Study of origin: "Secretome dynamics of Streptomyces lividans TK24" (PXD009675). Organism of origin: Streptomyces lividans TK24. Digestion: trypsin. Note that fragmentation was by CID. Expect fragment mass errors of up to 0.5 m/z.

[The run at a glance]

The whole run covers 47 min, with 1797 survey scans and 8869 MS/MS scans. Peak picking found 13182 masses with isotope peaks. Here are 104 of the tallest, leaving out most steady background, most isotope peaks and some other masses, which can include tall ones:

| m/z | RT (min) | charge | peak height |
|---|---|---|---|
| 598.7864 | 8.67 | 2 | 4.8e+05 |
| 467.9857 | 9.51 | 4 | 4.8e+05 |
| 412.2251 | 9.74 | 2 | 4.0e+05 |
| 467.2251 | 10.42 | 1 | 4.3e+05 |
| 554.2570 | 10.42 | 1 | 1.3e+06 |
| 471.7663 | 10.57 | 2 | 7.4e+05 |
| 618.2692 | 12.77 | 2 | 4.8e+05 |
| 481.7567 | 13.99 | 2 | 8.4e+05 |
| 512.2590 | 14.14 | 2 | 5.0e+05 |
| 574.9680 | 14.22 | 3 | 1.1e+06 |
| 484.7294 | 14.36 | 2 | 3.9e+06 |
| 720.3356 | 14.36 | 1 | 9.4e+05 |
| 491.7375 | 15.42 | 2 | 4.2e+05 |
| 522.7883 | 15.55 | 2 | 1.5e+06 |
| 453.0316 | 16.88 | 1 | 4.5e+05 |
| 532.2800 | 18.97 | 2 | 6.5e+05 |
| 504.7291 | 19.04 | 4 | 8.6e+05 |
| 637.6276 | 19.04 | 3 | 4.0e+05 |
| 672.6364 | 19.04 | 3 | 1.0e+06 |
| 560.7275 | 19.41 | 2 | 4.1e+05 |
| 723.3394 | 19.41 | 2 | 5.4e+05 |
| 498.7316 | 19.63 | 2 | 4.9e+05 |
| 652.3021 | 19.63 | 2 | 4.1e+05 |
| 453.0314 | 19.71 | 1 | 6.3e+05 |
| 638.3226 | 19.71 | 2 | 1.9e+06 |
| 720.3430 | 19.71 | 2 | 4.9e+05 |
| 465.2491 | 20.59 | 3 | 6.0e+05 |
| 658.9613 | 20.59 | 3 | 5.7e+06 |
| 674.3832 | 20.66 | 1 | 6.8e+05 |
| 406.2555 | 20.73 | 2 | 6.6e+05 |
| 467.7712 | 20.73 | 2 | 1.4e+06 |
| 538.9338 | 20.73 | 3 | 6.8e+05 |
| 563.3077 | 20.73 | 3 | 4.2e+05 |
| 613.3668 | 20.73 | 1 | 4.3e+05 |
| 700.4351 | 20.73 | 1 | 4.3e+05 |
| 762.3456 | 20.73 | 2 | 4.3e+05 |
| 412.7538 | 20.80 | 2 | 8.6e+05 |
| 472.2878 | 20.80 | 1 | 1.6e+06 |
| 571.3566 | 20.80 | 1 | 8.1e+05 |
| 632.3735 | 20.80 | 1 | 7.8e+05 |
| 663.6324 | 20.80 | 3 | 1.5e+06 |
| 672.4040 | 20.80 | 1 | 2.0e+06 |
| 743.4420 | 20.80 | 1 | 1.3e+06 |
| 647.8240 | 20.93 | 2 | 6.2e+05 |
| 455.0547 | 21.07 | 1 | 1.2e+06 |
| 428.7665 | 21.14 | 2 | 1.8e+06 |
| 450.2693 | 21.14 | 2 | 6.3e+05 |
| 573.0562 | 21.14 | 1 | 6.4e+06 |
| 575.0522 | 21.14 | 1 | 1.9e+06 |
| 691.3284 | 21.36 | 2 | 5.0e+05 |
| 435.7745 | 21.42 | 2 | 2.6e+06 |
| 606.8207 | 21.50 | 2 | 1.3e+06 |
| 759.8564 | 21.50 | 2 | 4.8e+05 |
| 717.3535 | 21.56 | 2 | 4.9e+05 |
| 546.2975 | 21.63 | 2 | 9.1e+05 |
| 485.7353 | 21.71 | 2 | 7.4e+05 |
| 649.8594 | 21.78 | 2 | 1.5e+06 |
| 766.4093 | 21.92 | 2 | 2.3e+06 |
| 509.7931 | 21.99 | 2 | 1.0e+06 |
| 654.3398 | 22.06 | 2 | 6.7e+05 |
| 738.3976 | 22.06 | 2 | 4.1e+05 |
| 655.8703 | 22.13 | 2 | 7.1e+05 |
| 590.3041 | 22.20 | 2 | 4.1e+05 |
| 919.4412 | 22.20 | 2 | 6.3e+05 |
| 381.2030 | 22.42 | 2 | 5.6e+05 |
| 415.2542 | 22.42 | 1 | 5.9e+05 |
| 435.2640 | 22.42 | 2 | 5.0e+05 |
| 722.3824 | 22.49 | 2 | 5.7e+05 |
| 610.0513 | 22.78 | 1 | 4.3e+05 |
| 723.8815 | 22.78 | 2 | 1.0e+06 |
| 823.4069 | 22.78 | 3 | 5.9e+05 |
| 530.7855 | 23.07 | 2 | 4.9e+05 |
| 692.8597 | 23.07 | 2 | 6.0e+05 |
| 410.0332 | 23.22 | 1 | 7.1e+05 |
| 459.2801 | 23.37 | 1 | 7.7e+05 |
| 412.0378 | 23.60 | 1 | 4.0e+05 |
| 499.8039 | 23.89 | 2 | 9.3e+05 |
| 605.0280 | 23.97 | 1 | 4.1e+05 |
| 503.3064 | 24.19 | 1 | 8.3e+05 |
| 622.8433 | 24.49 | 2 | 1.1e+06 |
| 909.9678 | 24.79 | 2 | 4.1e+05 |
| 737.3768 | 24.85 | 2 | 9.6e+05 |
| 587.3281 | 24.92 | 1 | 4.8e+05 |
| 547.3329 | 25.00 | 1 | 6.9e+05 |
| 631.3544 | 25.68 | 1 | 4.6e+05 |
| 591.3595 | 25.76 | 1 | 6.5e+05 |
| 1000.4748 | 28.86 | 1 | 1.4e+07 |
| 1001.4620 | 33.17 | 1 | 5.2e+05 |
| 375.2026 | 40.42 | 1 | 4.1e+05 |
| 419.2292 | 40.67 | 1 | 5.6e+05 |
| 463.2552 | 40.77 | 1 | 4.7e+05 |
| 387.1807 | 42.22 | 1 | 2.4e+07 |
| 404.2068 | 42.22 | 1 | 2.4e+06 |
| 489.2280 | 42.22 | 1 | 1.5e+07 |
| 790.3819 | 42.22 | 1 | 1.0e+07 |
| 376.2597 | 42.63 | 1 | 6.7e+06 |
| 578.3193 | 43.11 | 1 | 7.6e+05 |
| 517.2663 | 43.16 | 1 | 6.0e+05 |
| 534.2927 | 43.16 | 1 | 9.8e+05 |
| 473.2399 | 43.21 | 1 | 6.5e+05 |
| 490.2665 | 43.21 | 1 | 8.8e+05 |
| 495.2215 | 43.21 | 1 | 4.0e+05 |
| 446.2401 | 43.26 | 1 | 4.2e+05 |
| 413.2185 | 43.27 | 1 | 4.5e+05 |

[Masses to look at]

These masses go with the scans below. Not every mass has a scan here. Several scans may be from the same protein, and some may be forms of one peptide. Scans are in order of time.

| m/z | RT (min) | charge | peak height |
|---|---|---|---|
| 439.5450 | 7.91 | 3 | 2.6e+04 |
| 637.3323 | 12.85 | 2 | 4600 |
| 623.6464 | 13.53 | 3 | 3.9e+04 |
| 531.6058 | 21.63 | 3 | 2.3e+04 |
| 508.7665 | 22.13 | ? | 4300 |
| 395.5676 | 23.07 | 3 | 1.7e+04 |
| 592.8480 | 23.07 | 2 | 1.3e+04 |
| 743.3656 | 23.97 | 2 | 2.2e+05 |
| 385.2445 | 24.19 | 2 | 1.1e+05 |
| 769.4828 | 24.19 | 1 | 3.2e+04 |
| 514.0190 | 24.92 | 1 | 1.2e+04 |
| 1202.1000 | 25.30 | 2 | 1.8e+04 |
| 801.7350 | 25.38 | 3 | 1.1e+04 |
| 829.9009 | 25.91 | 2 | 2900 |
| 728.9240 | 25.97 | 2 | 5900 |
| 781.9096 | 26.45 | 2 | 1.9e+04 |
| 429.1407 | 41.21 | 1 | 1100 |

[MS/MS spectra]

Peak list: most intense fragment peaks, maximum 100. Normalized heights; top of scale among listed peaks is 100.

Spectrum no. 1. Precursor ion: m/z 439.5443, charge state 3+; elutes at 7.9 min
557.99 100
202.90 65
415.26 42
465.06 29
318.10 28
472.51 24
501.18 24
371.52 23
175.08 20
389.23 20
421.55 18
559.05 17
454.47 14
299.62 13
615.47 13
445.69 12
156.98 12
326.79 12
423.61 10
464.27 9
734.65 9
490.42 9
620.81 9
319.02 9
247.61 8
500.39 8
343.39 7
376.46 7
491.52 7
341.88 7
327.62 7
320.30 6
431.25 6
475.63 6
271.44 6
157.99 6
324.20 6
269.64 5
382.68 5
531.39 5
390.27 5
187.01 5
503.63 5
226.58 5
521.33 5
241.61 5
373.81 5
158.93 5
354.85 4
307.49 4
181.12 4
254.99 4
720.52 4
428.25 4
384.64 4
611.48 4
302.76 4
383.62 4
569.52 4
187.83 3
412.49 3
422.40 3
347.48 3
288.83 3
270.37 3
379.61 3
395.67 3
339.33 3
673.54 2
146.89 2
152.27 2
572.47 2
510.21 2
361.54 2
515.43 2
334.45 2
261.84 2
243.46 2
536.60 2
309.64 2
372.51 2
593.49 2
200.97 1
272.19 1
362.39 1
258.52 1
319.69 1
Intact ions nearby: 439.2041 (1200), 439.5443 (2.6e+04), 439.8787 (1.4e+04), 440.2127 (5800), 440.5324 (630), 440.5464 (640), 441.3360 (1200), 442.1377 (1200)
Assigned peaks:
ion	m/z
y1	175.08
y9²⁺	465.06
y11²⁺	557.99
y12²⁺	615.47
b2	202.90
b3	318.10
b4	389.23
b4 iso1	390.27
Candidates: {"SDDATPGTRSPGR": "tentative, 60%"}
Source protein: Secreted protein (SLIV_27710, A0ABN4E061), if the peptide is right

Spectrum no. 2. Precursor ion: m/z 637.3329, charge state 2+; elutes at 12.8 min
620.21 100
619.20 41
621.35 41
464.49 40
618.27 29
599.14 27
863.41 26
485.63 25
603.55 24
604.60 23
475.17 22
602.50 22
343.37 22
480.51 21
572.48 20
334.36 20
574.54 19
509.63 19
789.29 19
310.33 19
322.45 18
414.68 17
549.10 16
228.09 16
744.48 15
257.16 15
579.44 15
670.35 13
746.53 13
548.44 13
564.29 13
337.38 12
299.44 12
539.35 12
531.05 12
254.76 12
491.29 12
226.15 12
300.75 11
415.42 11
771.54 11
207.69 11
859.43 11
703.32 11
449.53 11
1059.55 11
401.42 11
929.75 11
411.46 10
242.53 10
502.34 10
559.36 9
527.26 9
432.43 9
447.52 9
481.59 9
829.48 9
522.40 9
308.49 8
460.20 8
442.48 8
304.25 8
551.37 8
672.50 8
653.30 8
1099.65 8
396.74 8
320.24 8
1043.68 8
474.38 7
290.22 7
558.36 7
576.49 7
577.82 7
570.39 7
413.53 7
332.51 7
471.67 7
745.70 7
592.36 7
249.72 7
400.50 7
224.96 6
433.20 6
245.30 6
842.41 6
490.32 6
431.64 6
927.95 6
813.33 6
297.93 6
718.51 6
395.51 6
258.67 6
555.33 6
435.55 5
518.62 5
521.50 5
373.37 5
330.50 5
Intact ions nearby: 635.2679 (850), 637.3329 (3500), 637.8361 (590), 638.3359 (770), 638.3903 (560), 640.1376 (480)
Assigned peaks:
ion	m/z
y7	718.51
y8²⁺	395.51
b5	485.63
b7	670.35
b10	929.75
b12	1099.65
Candidates: {"GGRVDANGTTIGR": "tentative, 55%"}
Source protein: Secreted protein (SLIV_27710, A0ABN4E061), if the peptide is right

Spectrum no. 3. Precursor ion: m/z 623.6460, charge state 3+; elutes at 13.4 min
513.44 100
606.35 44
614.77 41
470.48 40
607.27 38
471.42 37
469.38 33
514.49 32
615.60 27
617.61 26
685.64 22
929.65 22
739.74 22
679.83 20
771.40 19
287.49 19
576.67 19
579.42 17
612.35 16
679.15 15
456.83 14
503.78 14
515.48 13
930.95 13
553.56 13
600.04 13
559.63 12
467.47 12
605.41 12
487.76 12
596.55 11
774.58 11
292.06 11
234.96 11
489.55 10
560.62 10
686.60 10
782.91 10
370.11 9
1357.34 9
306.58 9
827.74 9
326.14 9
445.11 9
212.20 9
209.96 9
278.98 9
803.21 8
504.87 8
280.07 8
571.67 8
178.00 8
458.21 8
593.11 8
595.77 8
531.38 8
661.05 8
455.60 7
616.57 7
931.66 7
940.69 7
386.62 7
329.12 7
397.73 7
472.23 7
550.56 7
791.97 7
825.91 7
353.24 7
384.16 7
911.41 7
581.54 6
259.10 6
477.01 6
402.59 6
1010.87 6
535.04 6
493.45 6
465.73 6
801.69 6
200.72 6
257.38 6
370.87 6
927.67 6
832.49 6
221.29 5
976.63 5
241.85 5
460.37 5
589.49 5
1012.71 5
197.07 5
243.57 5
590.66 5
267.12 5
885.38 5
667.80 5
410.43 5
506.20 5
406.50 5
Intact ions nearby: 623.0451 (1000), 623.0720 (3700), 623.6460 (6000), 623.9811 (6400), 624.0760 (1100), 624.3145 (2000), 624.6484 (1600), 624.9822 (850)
Assigned peaks:
ion	m/z
y5	513.44
y6	614.77
y7	685.64
y10	940.69
y17²⁺	827.74
b4	287.49
b7	617.61
b10	929.65
b13²⁺	593.11
b15²⁺	679.15
y6-H2O	596.55
y15-H2O²⁺	739.74
y14³⁺ or y10²⁺	470.48
y7 iso1	686.60
Candidates: {"GTGASSRPQSPGTATPSPGR": "fairly confident, 90%"}
Source protein: Secreted protein (SLIV_27710, A0ABN4E061)

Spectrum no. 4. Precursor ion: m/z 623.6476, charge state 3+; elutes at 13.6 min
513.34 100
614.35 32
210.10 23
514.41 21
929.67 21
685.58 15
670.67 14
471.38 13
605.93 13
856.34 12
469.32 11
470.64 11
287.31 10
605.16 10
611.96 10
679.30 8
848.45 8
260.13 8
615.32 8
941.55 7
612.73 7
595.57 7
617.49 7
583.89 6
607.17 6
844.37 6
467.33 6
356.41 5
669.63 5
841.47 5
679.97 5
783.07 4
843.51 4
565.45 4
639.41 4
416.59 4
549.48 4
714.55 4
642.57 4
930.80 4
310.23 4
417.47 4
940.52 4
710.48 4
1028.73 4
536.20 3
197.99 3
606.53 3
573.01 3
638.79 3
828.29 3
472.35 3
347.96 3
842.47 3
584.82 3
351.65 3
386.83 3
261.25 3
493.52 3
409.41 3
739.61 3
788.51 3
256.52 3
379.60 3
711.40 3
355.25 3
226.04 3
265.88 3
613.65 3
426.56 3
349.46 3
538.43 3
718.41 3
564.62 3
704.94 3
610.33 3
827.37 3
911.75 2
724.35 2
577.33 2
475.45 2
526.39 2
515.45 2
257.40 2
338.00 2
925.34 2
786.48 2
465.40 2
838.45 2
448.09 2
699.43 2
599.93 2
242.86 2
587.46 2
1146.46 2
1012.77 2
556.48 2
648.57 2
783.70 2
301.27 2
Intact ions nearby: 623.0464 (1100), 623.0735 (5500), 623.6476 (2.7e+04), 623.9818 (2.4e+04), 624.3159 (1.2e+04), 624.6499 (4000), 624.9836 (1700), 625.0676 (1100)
Same precursor as scan 3 and at about the same time. The peaks in common include scan 3's b4, b7, b10, b15²⁺, y5, y6 and y7.
Assigned peaks:
ion	m/z
y5	513.34
y6	614.35
y7	685.58
y8	786.48
y9	843.51
y18²⁺	856.34
b4	287.31
b7	617.49
b8	714.55
b10	929.67
b15²⁺	679.30
y14³⁺ or y10²⁺	470.64
y6 iso1	615.32
b10 iso1	930.80
Candidates: {"GTGASSRPQSPGTATPSPGR": "confident, 99%"}
Source protein: Secreted protein (SLIV_27710, A0ABN4E061)

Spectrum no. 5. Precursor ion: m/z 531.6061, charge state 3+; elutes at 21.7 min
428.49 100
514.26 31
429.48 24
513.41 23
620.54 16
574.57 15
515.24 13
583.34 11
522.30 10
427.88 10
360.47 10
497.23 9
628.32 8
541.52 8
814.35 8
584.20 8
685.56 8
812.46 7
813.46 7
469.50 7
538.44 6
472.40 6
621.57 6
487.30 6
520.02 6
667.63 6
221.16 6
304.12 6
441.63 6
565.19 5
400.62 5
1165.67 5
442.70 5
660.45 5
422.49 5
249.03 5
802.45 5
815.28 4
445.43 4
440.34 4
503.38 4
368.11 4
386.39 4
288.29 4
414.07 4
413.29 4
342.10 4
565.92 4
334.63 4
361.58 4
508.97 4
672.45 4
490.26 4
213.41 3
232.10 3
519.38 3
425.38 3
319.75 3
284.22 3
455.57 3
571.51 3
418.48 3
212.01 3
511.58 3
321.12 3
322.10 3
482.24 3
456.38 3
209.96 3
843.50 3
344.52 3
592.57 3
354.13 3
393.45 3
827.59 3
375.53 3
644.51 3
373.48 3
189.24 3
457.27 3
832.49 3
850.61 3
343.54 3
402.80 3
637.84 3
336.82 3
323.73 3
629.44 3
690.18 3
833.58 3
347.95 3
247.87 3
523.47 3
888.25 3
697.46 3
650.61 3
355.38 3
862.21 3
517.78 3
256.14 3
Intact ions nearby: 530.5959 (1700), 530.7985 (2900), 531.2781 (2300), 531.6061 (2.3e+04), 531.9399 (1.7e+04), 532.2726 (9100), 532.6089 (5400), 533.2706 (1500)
Assigned peaks:
ion	m/z
y4	428.49
y5	541.52
y6	628.32
y7	685.56
b4	425.38
b5	538.44
b12	1165.67
b12²⁺	583.34
b12-H2O²⁺	574.57
y4 iso1	429.48
y6 iso1	629.44
Candidates: {"GTHEIPDGTGSLPVGR": "confident, 99%"}
Source protein: Secreted protein (SLIV_27710, A0ABN4E061)

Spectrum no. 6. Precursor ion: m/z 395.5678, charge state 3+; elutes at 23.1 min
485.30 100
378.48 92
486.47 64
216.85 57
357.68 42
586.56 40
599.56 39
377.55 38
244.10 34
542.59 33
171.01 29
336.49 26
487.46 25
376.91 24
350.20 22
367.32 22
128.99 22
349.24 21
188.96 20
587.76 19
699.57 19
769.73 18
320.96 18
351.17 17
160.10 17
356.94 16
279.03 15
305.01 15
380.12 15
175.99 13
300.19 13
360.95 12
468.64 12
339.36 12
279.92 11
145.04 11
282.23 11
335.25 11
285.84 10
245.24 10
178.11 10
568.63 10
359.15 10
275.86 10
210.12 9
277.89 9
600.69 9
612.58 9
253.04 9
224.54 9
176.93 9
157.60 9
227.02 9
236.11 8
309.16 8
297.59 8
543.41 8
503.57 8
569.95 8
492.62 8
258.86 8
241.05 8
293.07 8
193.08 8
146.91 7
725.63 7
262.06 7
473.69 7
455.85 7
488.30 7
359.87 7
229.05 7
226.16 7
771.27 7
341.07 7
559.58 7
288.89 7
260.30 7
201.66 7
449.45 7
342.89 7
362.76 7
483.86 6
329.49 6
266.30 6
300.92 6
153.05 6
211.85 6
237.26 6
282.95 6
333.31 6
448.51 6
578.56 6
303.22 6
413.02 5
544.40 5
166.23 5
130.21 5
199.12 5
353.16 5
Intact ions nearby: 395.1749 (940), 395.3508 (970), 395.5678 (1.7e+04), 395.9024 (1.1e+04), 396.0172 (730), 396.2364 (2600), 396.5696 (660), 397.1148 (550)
Assigned peaks:
ion	m/z
y5	599.56
y6²⁺	356.94
y7	769.73
y8²⁺	449.45
y9²⁺	485.30
y10²⁺	542.59
b6	586.56
b7	699.57
y3-H2O	339.36
a3	260.30
y2 or y4²⁺	244.10
y5 iso1	600.69
Candidates: {"TDAKGLLELPK": "confident, 99%"}
Source protein: Secreted protein (SLIV_27710, A0ABN4E061)

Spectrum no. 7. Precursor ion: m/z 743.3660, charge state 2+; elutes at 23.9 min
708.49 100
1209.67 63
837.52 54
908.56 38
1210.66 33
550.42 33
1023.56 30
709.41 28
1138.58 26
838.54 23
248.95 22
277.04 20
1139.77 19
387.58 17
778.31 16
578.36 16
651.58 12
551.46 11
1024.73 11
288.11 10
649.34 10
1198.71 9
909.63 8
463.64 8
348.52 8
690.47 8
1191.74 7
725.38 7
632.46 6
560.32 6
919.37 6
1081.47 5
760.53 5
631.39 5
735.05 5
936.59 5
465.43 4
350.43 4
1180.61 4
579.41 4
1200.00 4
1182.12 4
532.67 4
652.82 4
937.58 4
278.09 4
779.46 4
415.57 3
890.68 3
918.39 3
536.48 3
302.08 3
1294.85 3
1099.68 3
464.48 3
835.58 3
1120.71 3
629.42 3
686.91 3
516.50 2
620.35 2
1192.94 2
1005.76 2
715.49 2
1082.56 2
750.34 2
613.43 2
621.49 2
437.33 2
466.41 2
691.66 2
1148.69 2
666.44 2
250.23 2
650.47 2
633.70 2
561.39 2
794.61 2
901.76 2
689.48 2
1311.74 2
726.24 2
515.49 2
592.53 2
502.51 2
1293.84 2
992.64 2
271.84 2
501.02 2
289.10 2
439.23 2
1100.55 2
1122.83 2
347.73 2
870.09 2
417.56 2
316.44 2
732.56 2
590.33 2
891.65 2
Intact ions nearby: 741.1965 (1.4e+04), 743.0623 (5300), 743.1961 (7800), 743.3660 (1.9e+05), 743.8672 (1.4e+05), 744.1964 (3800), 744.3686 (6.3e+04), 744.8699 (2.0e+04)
Assigned peaks:
ion	m/z
y2	288.11
y4	550.42
y5	651.58
y6	708.49
y7	837.52
y8	908.56
y9	1023.56
y10	1138.58
y11	1209.67
y12²⁺	686.91
b2	277.04
b5	578.36
b6	649.34
b7	778.31
b9	936.59
b10	1099.68
b11	1198.71
y6-H2O	690.47
y11-H2O	1191.74
b5-H2O	560.32
b6-H2O	631.39
b9-H2O	918.39
b10-H2O	1081.47
b11-H2O	1180.61
y4 iso1	551.46
b5-H2O iso1	561.39
b5 iso1	579.41
b6 iso1	650.47
y6-H2O iso1	691.66
y6 iso1	709.41
b7 iso1	779.46
y7 iso1	838.54
y8 iso1	909.63
y9 iso1	1024.73
b10-H2O iso1	1082.56
b10 iso1	1100.55
y10 iso1	1139.77
y11-H2O iso1	1192.94
y11 iso1	1210.66
Candidates: {"LYADDAEGTYVLR": "confident, 99%"}
Source protein: Secreted protein (SLIV_27710, A0ABN4E061)

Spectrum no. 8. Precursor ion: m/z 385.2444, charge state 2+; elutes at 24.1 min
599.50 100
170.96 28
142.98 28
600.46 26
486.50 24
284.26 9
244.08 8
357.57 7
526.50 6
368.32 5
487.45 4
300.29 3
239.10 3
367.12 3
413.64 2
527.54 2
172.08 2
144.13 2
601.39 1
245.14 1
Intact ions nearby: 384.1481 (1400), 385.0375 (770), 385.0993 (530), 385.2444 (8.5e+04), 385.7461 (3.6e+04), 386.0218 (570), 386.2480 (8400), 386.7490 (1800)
Assigned peaks:
ion	m/z
y3	357.57
y4	486.50
y5	599.50
y5²⁺	300.29
b3	284.26
b5	526.50
y4 iso1	487.45
b5 iso1	527.54
y5 iso1	600.46
Candidates: {"GLLELPK": "confident, 98%"}
Source protein: Secreted protein (SLIV_27710, A0ABN4E061)

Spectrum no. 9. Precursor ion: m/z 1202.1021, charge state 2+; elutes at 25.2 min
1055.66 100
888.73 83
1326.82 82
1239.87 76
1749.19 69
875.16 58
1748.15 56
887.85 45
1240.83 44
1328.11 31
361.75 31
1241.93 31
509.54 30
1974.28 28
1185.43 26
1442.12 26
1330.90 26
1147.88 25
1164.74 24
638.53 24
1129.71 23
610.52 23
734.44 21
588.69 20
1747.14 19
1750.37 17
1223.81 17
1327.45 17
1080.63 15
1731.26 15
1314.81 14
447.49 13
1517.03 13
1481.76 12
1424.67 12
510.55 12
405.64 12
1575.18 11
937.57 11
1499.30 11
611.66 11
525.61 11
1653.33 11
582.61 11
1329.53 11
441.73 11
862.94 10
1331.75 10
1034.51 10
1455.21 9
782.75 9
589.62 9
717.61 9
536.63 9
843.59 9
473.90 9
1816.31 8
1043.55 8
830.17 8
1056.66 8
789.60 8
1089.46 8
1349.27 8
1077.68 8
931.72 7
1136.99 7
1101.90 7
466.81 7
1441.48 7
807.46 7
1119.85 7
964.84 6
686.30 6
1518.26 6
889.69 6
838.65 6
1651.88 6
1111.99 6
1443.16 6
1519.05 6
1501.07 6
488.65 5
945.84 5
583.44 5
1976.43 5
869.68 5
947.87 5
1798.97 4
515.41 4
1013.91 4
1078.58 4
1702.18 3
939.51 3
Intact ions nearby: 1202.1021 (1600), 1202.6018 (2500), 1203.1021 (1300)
Assigned peaks:
ion	m/z
y6	588.69
y9	887.85
y11	1055.66
y13	1239.87
y14	1326.82
y18	1748.15
b9	1077.68
b10	1164.74
b14	1517.03
b17	1816.31
b19	1974.28
y9-H2O	869.68
b4-H2O	525.61
b5-H2O	638.53
b8-H2O	945.84
b10-NH3	1147.88
b12-H2O	1330.90
b17-NH3	1798.97
a4	515.41
y6 iso1	589.62
y11 iso1	1056.66
b9 iso1	1078.58
y13 iso1	1240.83
b12-H2O iso1	1331.75
y18 iso1	1749.19
Candidates: {"YYTDLPPLNSPSPAPTTGTPASR": "fairly confident, 90%"}
Source protein: Secreted protein (SLIV_27710, A0ABN4E061)

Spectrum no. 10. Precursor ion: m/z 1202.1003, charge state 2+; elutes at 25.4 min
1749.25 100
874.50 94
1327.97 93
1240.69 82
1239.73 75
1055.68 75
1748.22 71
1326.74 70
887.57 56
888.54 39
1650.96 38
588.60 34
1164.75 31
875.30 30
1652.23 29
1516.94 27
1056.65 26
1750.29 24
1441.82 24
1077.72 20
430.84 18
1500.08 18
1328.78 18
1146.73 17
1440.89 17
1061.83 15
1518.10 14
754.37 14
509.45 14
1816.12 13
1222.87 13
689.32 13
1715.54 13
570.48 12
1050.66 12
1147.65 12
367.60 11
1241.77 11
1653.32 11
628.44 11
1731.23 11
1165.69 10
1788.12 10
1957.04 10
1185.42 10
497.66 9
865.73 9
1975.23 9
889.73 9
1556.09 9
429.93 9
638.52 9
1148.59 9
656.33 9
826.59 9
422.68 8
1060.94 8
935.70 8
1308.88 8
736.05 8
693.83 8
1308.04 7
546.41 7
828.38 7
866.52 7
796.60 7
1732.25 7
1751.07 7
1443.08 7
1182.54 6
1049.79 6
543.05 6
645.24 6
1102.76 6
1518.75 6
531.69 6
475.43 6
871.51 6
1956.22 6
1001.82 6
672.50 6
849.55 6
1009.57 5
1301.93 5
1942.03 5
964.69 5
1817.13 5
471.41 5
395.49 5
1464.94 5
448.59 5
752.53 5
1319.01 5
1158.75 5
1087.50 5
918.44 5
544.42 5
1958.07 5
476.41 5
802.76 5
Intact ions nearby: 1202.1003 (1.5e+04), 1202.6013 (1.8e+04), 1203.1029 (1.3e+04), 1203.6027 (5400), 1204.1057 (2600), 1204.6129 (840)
The same precursor as scan 9 and at about the same time. The peaks in common include that scan's b14, b17, y6, y9, y11, y13, y14 and y18.
Assigned peaks:
ion	m/z
y5	531.69
y6	588.60
y7	689.32
y9	887.57
y11	1055.68
y13	1239.73
y14	1326.74
y15	1440.89
y17	1650.96
y18	1748.22
y18²⁺	874.50
b5	656.33
b9	1077.72
b10	1164.75
b14	1516.94
b17	1816.12
y6-H2O	570.48
y7-NH3	672.50
y13-NH3	1222.87
y14-H2O	1308.88
y18-H2O²⁺	865.73
b5-H2O	638.52
b10-H2O	1146.73
b19-H2O	1956.22
b19-NH3	1957.04
a5	628.44
a8	935.70
a9	1049.79
y9 iso1	888.54
y11 iso1	1056.65
b10 iso1	1165.69
b14 iso1	1518.10
b17 iso1	1817.13
Candidates: {"YYTDLPPLNSPSPAPTTGTPASR": "confident, 99%"}
Source protein: Secreted protein (SLIV_27710, A0ABN4E061)

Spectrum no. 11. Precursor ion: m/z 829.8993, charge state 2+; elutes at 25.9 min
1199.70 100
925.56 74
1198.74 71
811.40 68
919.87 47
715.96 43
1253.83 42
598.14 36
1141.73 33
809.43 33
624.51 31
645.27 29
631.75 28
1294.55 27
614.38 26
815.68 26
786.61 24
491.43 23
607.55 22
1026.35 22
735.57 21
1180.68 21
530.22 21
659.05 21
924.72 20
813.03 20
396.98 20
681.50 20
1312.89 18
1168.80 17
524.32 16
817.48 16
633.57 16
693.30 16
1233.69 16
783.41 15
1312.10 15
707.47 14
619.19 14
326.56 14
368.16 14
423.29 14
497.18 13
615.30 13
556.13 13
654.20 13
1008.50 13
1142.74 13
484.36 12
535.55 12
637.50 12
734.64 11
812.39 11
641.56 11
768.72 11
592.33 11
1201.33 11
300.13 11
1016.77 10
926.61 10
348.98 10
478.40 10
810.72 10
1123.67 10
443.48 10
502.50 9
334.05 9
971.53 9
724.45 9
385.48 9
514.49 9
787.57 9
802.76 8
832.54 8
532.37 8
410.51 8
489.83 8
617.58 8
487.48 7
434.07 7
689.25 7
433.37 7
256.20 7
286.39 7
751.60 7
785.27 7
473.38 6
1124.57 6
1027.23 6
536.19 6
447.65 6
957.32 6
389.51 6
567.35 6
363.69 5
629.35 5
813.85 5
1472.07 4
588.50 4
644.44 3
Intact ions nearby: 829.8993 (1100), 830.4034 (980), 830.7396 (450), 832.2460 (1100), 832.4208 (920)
Assigned peaks:
ion	m/z
y5	491.43
y8	810.72
y9	925.56
y11	1141.73
y12	1198.74
b6	633.57
b7	734.64
b11	1168.80
y5-H2O	473.38
y11-H2O	1123.67
y12-H2O	1180.68
b4-H2O	443.48
a4	433.37
y9 iso1	926.61
y11 iso1	1142.74
Candidates: {"FTVLGDTDATFTGGEK": "fairly confident, 85%"}
Source protein: Secreted protein (SLIV_27710, A0ABN4E061)

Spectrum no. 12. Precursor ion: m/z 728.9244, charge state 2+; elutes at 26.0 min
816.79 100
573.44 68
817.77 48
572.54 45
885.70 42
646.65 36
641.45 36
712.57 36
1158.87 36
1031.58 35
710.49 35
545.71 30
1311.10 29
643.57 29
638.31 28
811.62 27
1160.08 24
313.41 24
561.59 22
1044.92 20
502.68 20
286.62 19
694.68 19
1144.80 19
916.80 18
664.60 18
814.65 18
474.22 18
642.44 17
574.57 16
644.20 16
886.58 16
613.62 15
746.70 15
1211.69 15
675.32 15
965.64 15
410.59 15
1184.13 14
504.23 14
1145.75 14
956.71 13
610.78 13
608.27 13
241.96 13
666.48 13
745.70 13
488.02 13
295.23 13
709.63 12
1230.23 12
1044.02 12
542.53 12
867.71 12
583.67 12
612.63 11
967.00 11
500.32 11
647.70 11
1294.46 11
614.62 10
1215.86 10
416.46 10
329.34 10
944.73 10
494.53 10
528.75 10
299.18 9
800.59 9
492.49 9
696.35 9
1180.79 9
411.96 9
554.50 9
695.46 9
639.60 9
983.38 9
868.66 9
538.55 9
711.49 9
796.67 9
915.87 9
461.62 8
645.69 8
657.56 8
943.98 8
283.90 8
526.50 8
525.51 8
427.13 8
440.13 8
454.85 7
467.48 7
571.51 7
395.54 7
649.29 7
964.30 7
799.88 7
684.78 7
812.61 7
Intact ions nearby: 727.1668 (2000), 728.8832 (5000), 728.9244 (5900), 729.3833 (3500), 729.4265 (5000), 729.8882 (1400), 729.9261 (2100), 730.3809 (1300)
Assigned peaks:
ion	m/z
y5	545.71
y6	646.65
y7	745.70
y8	816.79
y9	915.87
y10	1044.02
y11	1158.87
b4	299.18
b6	542.53
b7	641.45
b8	712.57
b9	811.62
y8-NH3	799.88
b6-NH3	525.51
b11-H2O	965.64
b13-NH3	1180.79
b14 or y13-H2O	1311.10
b7 iso1	642.44
y6 iso1	647.70
b9 iso1	812.61
y8 iso1	817.77
Candidates: {"GAVADQVAVTATLIK": "confident, 99%"}
Source protein: Secreted protein (SLIV_27710, A0ABN4E061)

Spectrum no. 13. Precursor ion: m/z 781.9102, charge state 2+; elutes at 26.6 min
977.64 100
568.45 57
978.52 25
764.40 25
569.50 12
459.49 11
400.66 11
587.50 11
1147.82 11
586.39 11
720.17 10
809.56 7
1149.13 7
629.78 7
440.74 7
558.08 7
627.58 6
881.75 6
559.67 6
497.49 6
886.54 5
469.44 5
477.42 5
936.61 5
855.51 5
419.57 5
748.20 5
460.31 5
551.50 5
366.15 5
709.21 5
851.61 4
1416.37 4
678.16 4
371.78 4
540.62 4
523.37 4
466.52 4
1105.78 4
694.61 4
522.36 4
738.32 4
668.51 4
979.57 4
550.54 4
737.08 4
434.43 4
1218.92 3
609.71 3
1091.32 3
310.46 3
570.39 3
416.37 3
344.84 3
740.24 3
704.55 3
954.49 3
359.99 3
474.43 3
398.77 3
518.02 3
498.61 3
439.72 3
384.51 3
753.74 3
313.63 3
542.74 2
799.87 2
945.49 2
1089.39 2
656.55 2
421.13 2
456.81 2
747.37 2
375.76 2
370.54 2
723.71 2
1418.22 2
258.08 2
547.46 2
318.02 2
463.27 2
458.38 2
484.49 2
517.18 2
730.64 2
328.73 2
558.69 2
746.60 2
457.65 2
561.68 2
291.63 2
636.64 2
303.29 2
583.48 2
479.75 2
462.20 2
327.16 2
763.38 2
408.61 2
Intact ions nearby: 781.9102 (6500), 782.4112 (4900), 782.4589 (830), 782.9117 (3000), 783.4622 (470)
Assigned peaks:
ion	m/z
y7	809.56
y9	977.64
y11	1147.82
b5	416.37
b7	586.39
b10	855.51
b11	954.49
b7-H2O	568.45
b11-H2O	936.61
b7-H2O iso1	569.50
y9 iso1	978.52
Candidates: {"GASEAGIPATVLDAYK": "confident, 99%"}
Source protein: Secreted protein (SLIV_27710, A0ABN4E061)

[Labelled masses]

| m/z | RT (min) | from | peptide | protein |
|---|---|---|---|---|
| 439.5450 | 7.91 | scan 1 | SDDATPGTRSPGR (uncertain) | Secreted protein (A0ABN4E061), if the peptide is right |
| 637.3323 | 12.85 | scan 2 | GGRVDANGTTIGR (uncertain) | Secreted protein (A0ABN4E061), if the peptide is right |
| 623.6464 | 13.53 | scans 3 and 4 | GTGASSRPQSPGTATPSPGR | Secreted protein (A0ABN4E061) |
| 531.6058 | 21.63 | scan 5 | GTHEIPDGTGSLPVGR | Secreted protein (A0ABN4E061) |
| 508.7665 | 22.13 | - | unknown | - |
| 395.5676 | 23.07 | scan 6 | TDAKGLLELPK | Secreted protein (A0ABN4E061) |
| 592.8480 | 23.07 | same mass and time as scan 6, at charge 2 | TDAKGLLELPK | Secreted protein (A0ABN4E061) |
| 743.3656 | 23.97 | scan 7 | LYADDAEGTYVLR | Secreted protein (A0ABN4E061) |
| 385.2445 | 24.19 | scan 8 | GLLELPK | Secreted protein (A0ABN4E061) |
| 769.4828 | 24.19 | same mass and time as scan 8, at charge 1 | GLLELPK | Secreted protein (A0ABN4E061) |
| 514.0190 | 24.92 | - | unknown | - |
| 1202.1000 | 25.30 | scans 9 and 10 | YYTDLPPLNSPSPAPTTGTPASR | Secreted protein (A0ABN4E061) |
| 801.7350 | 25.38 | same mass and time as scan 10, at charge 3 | YYTDLPPLNSPSPAPTTGTPASR | Secreted protein (A0ABN4E061) |
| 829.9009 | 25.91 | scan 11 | FTVLGDTDATFTGGEK | Secreted protein (A0ABN4E061) |
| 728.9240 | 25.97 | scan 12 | GAVADQVAVTATLIK | Secreted protein (A0ABN4E061) |
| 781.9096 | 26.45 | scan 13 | GASEAGIPATVLDAYK | Secreted protein (A0ABN4E061) |
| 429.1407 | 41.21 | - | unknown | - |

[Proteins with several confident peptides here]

- Scans 3, 4, 5, 6, 7, 8, 9, 10, 11, 12 and 13: 9 peptides of Secreted protein (SLIV_27710, A0ABN4E061). These scans cover residues 65-103, 259-274, 288-307, 390-405, 487-501 and 531-554 of its 597 residues. Scans 1 and 2 may belong here too.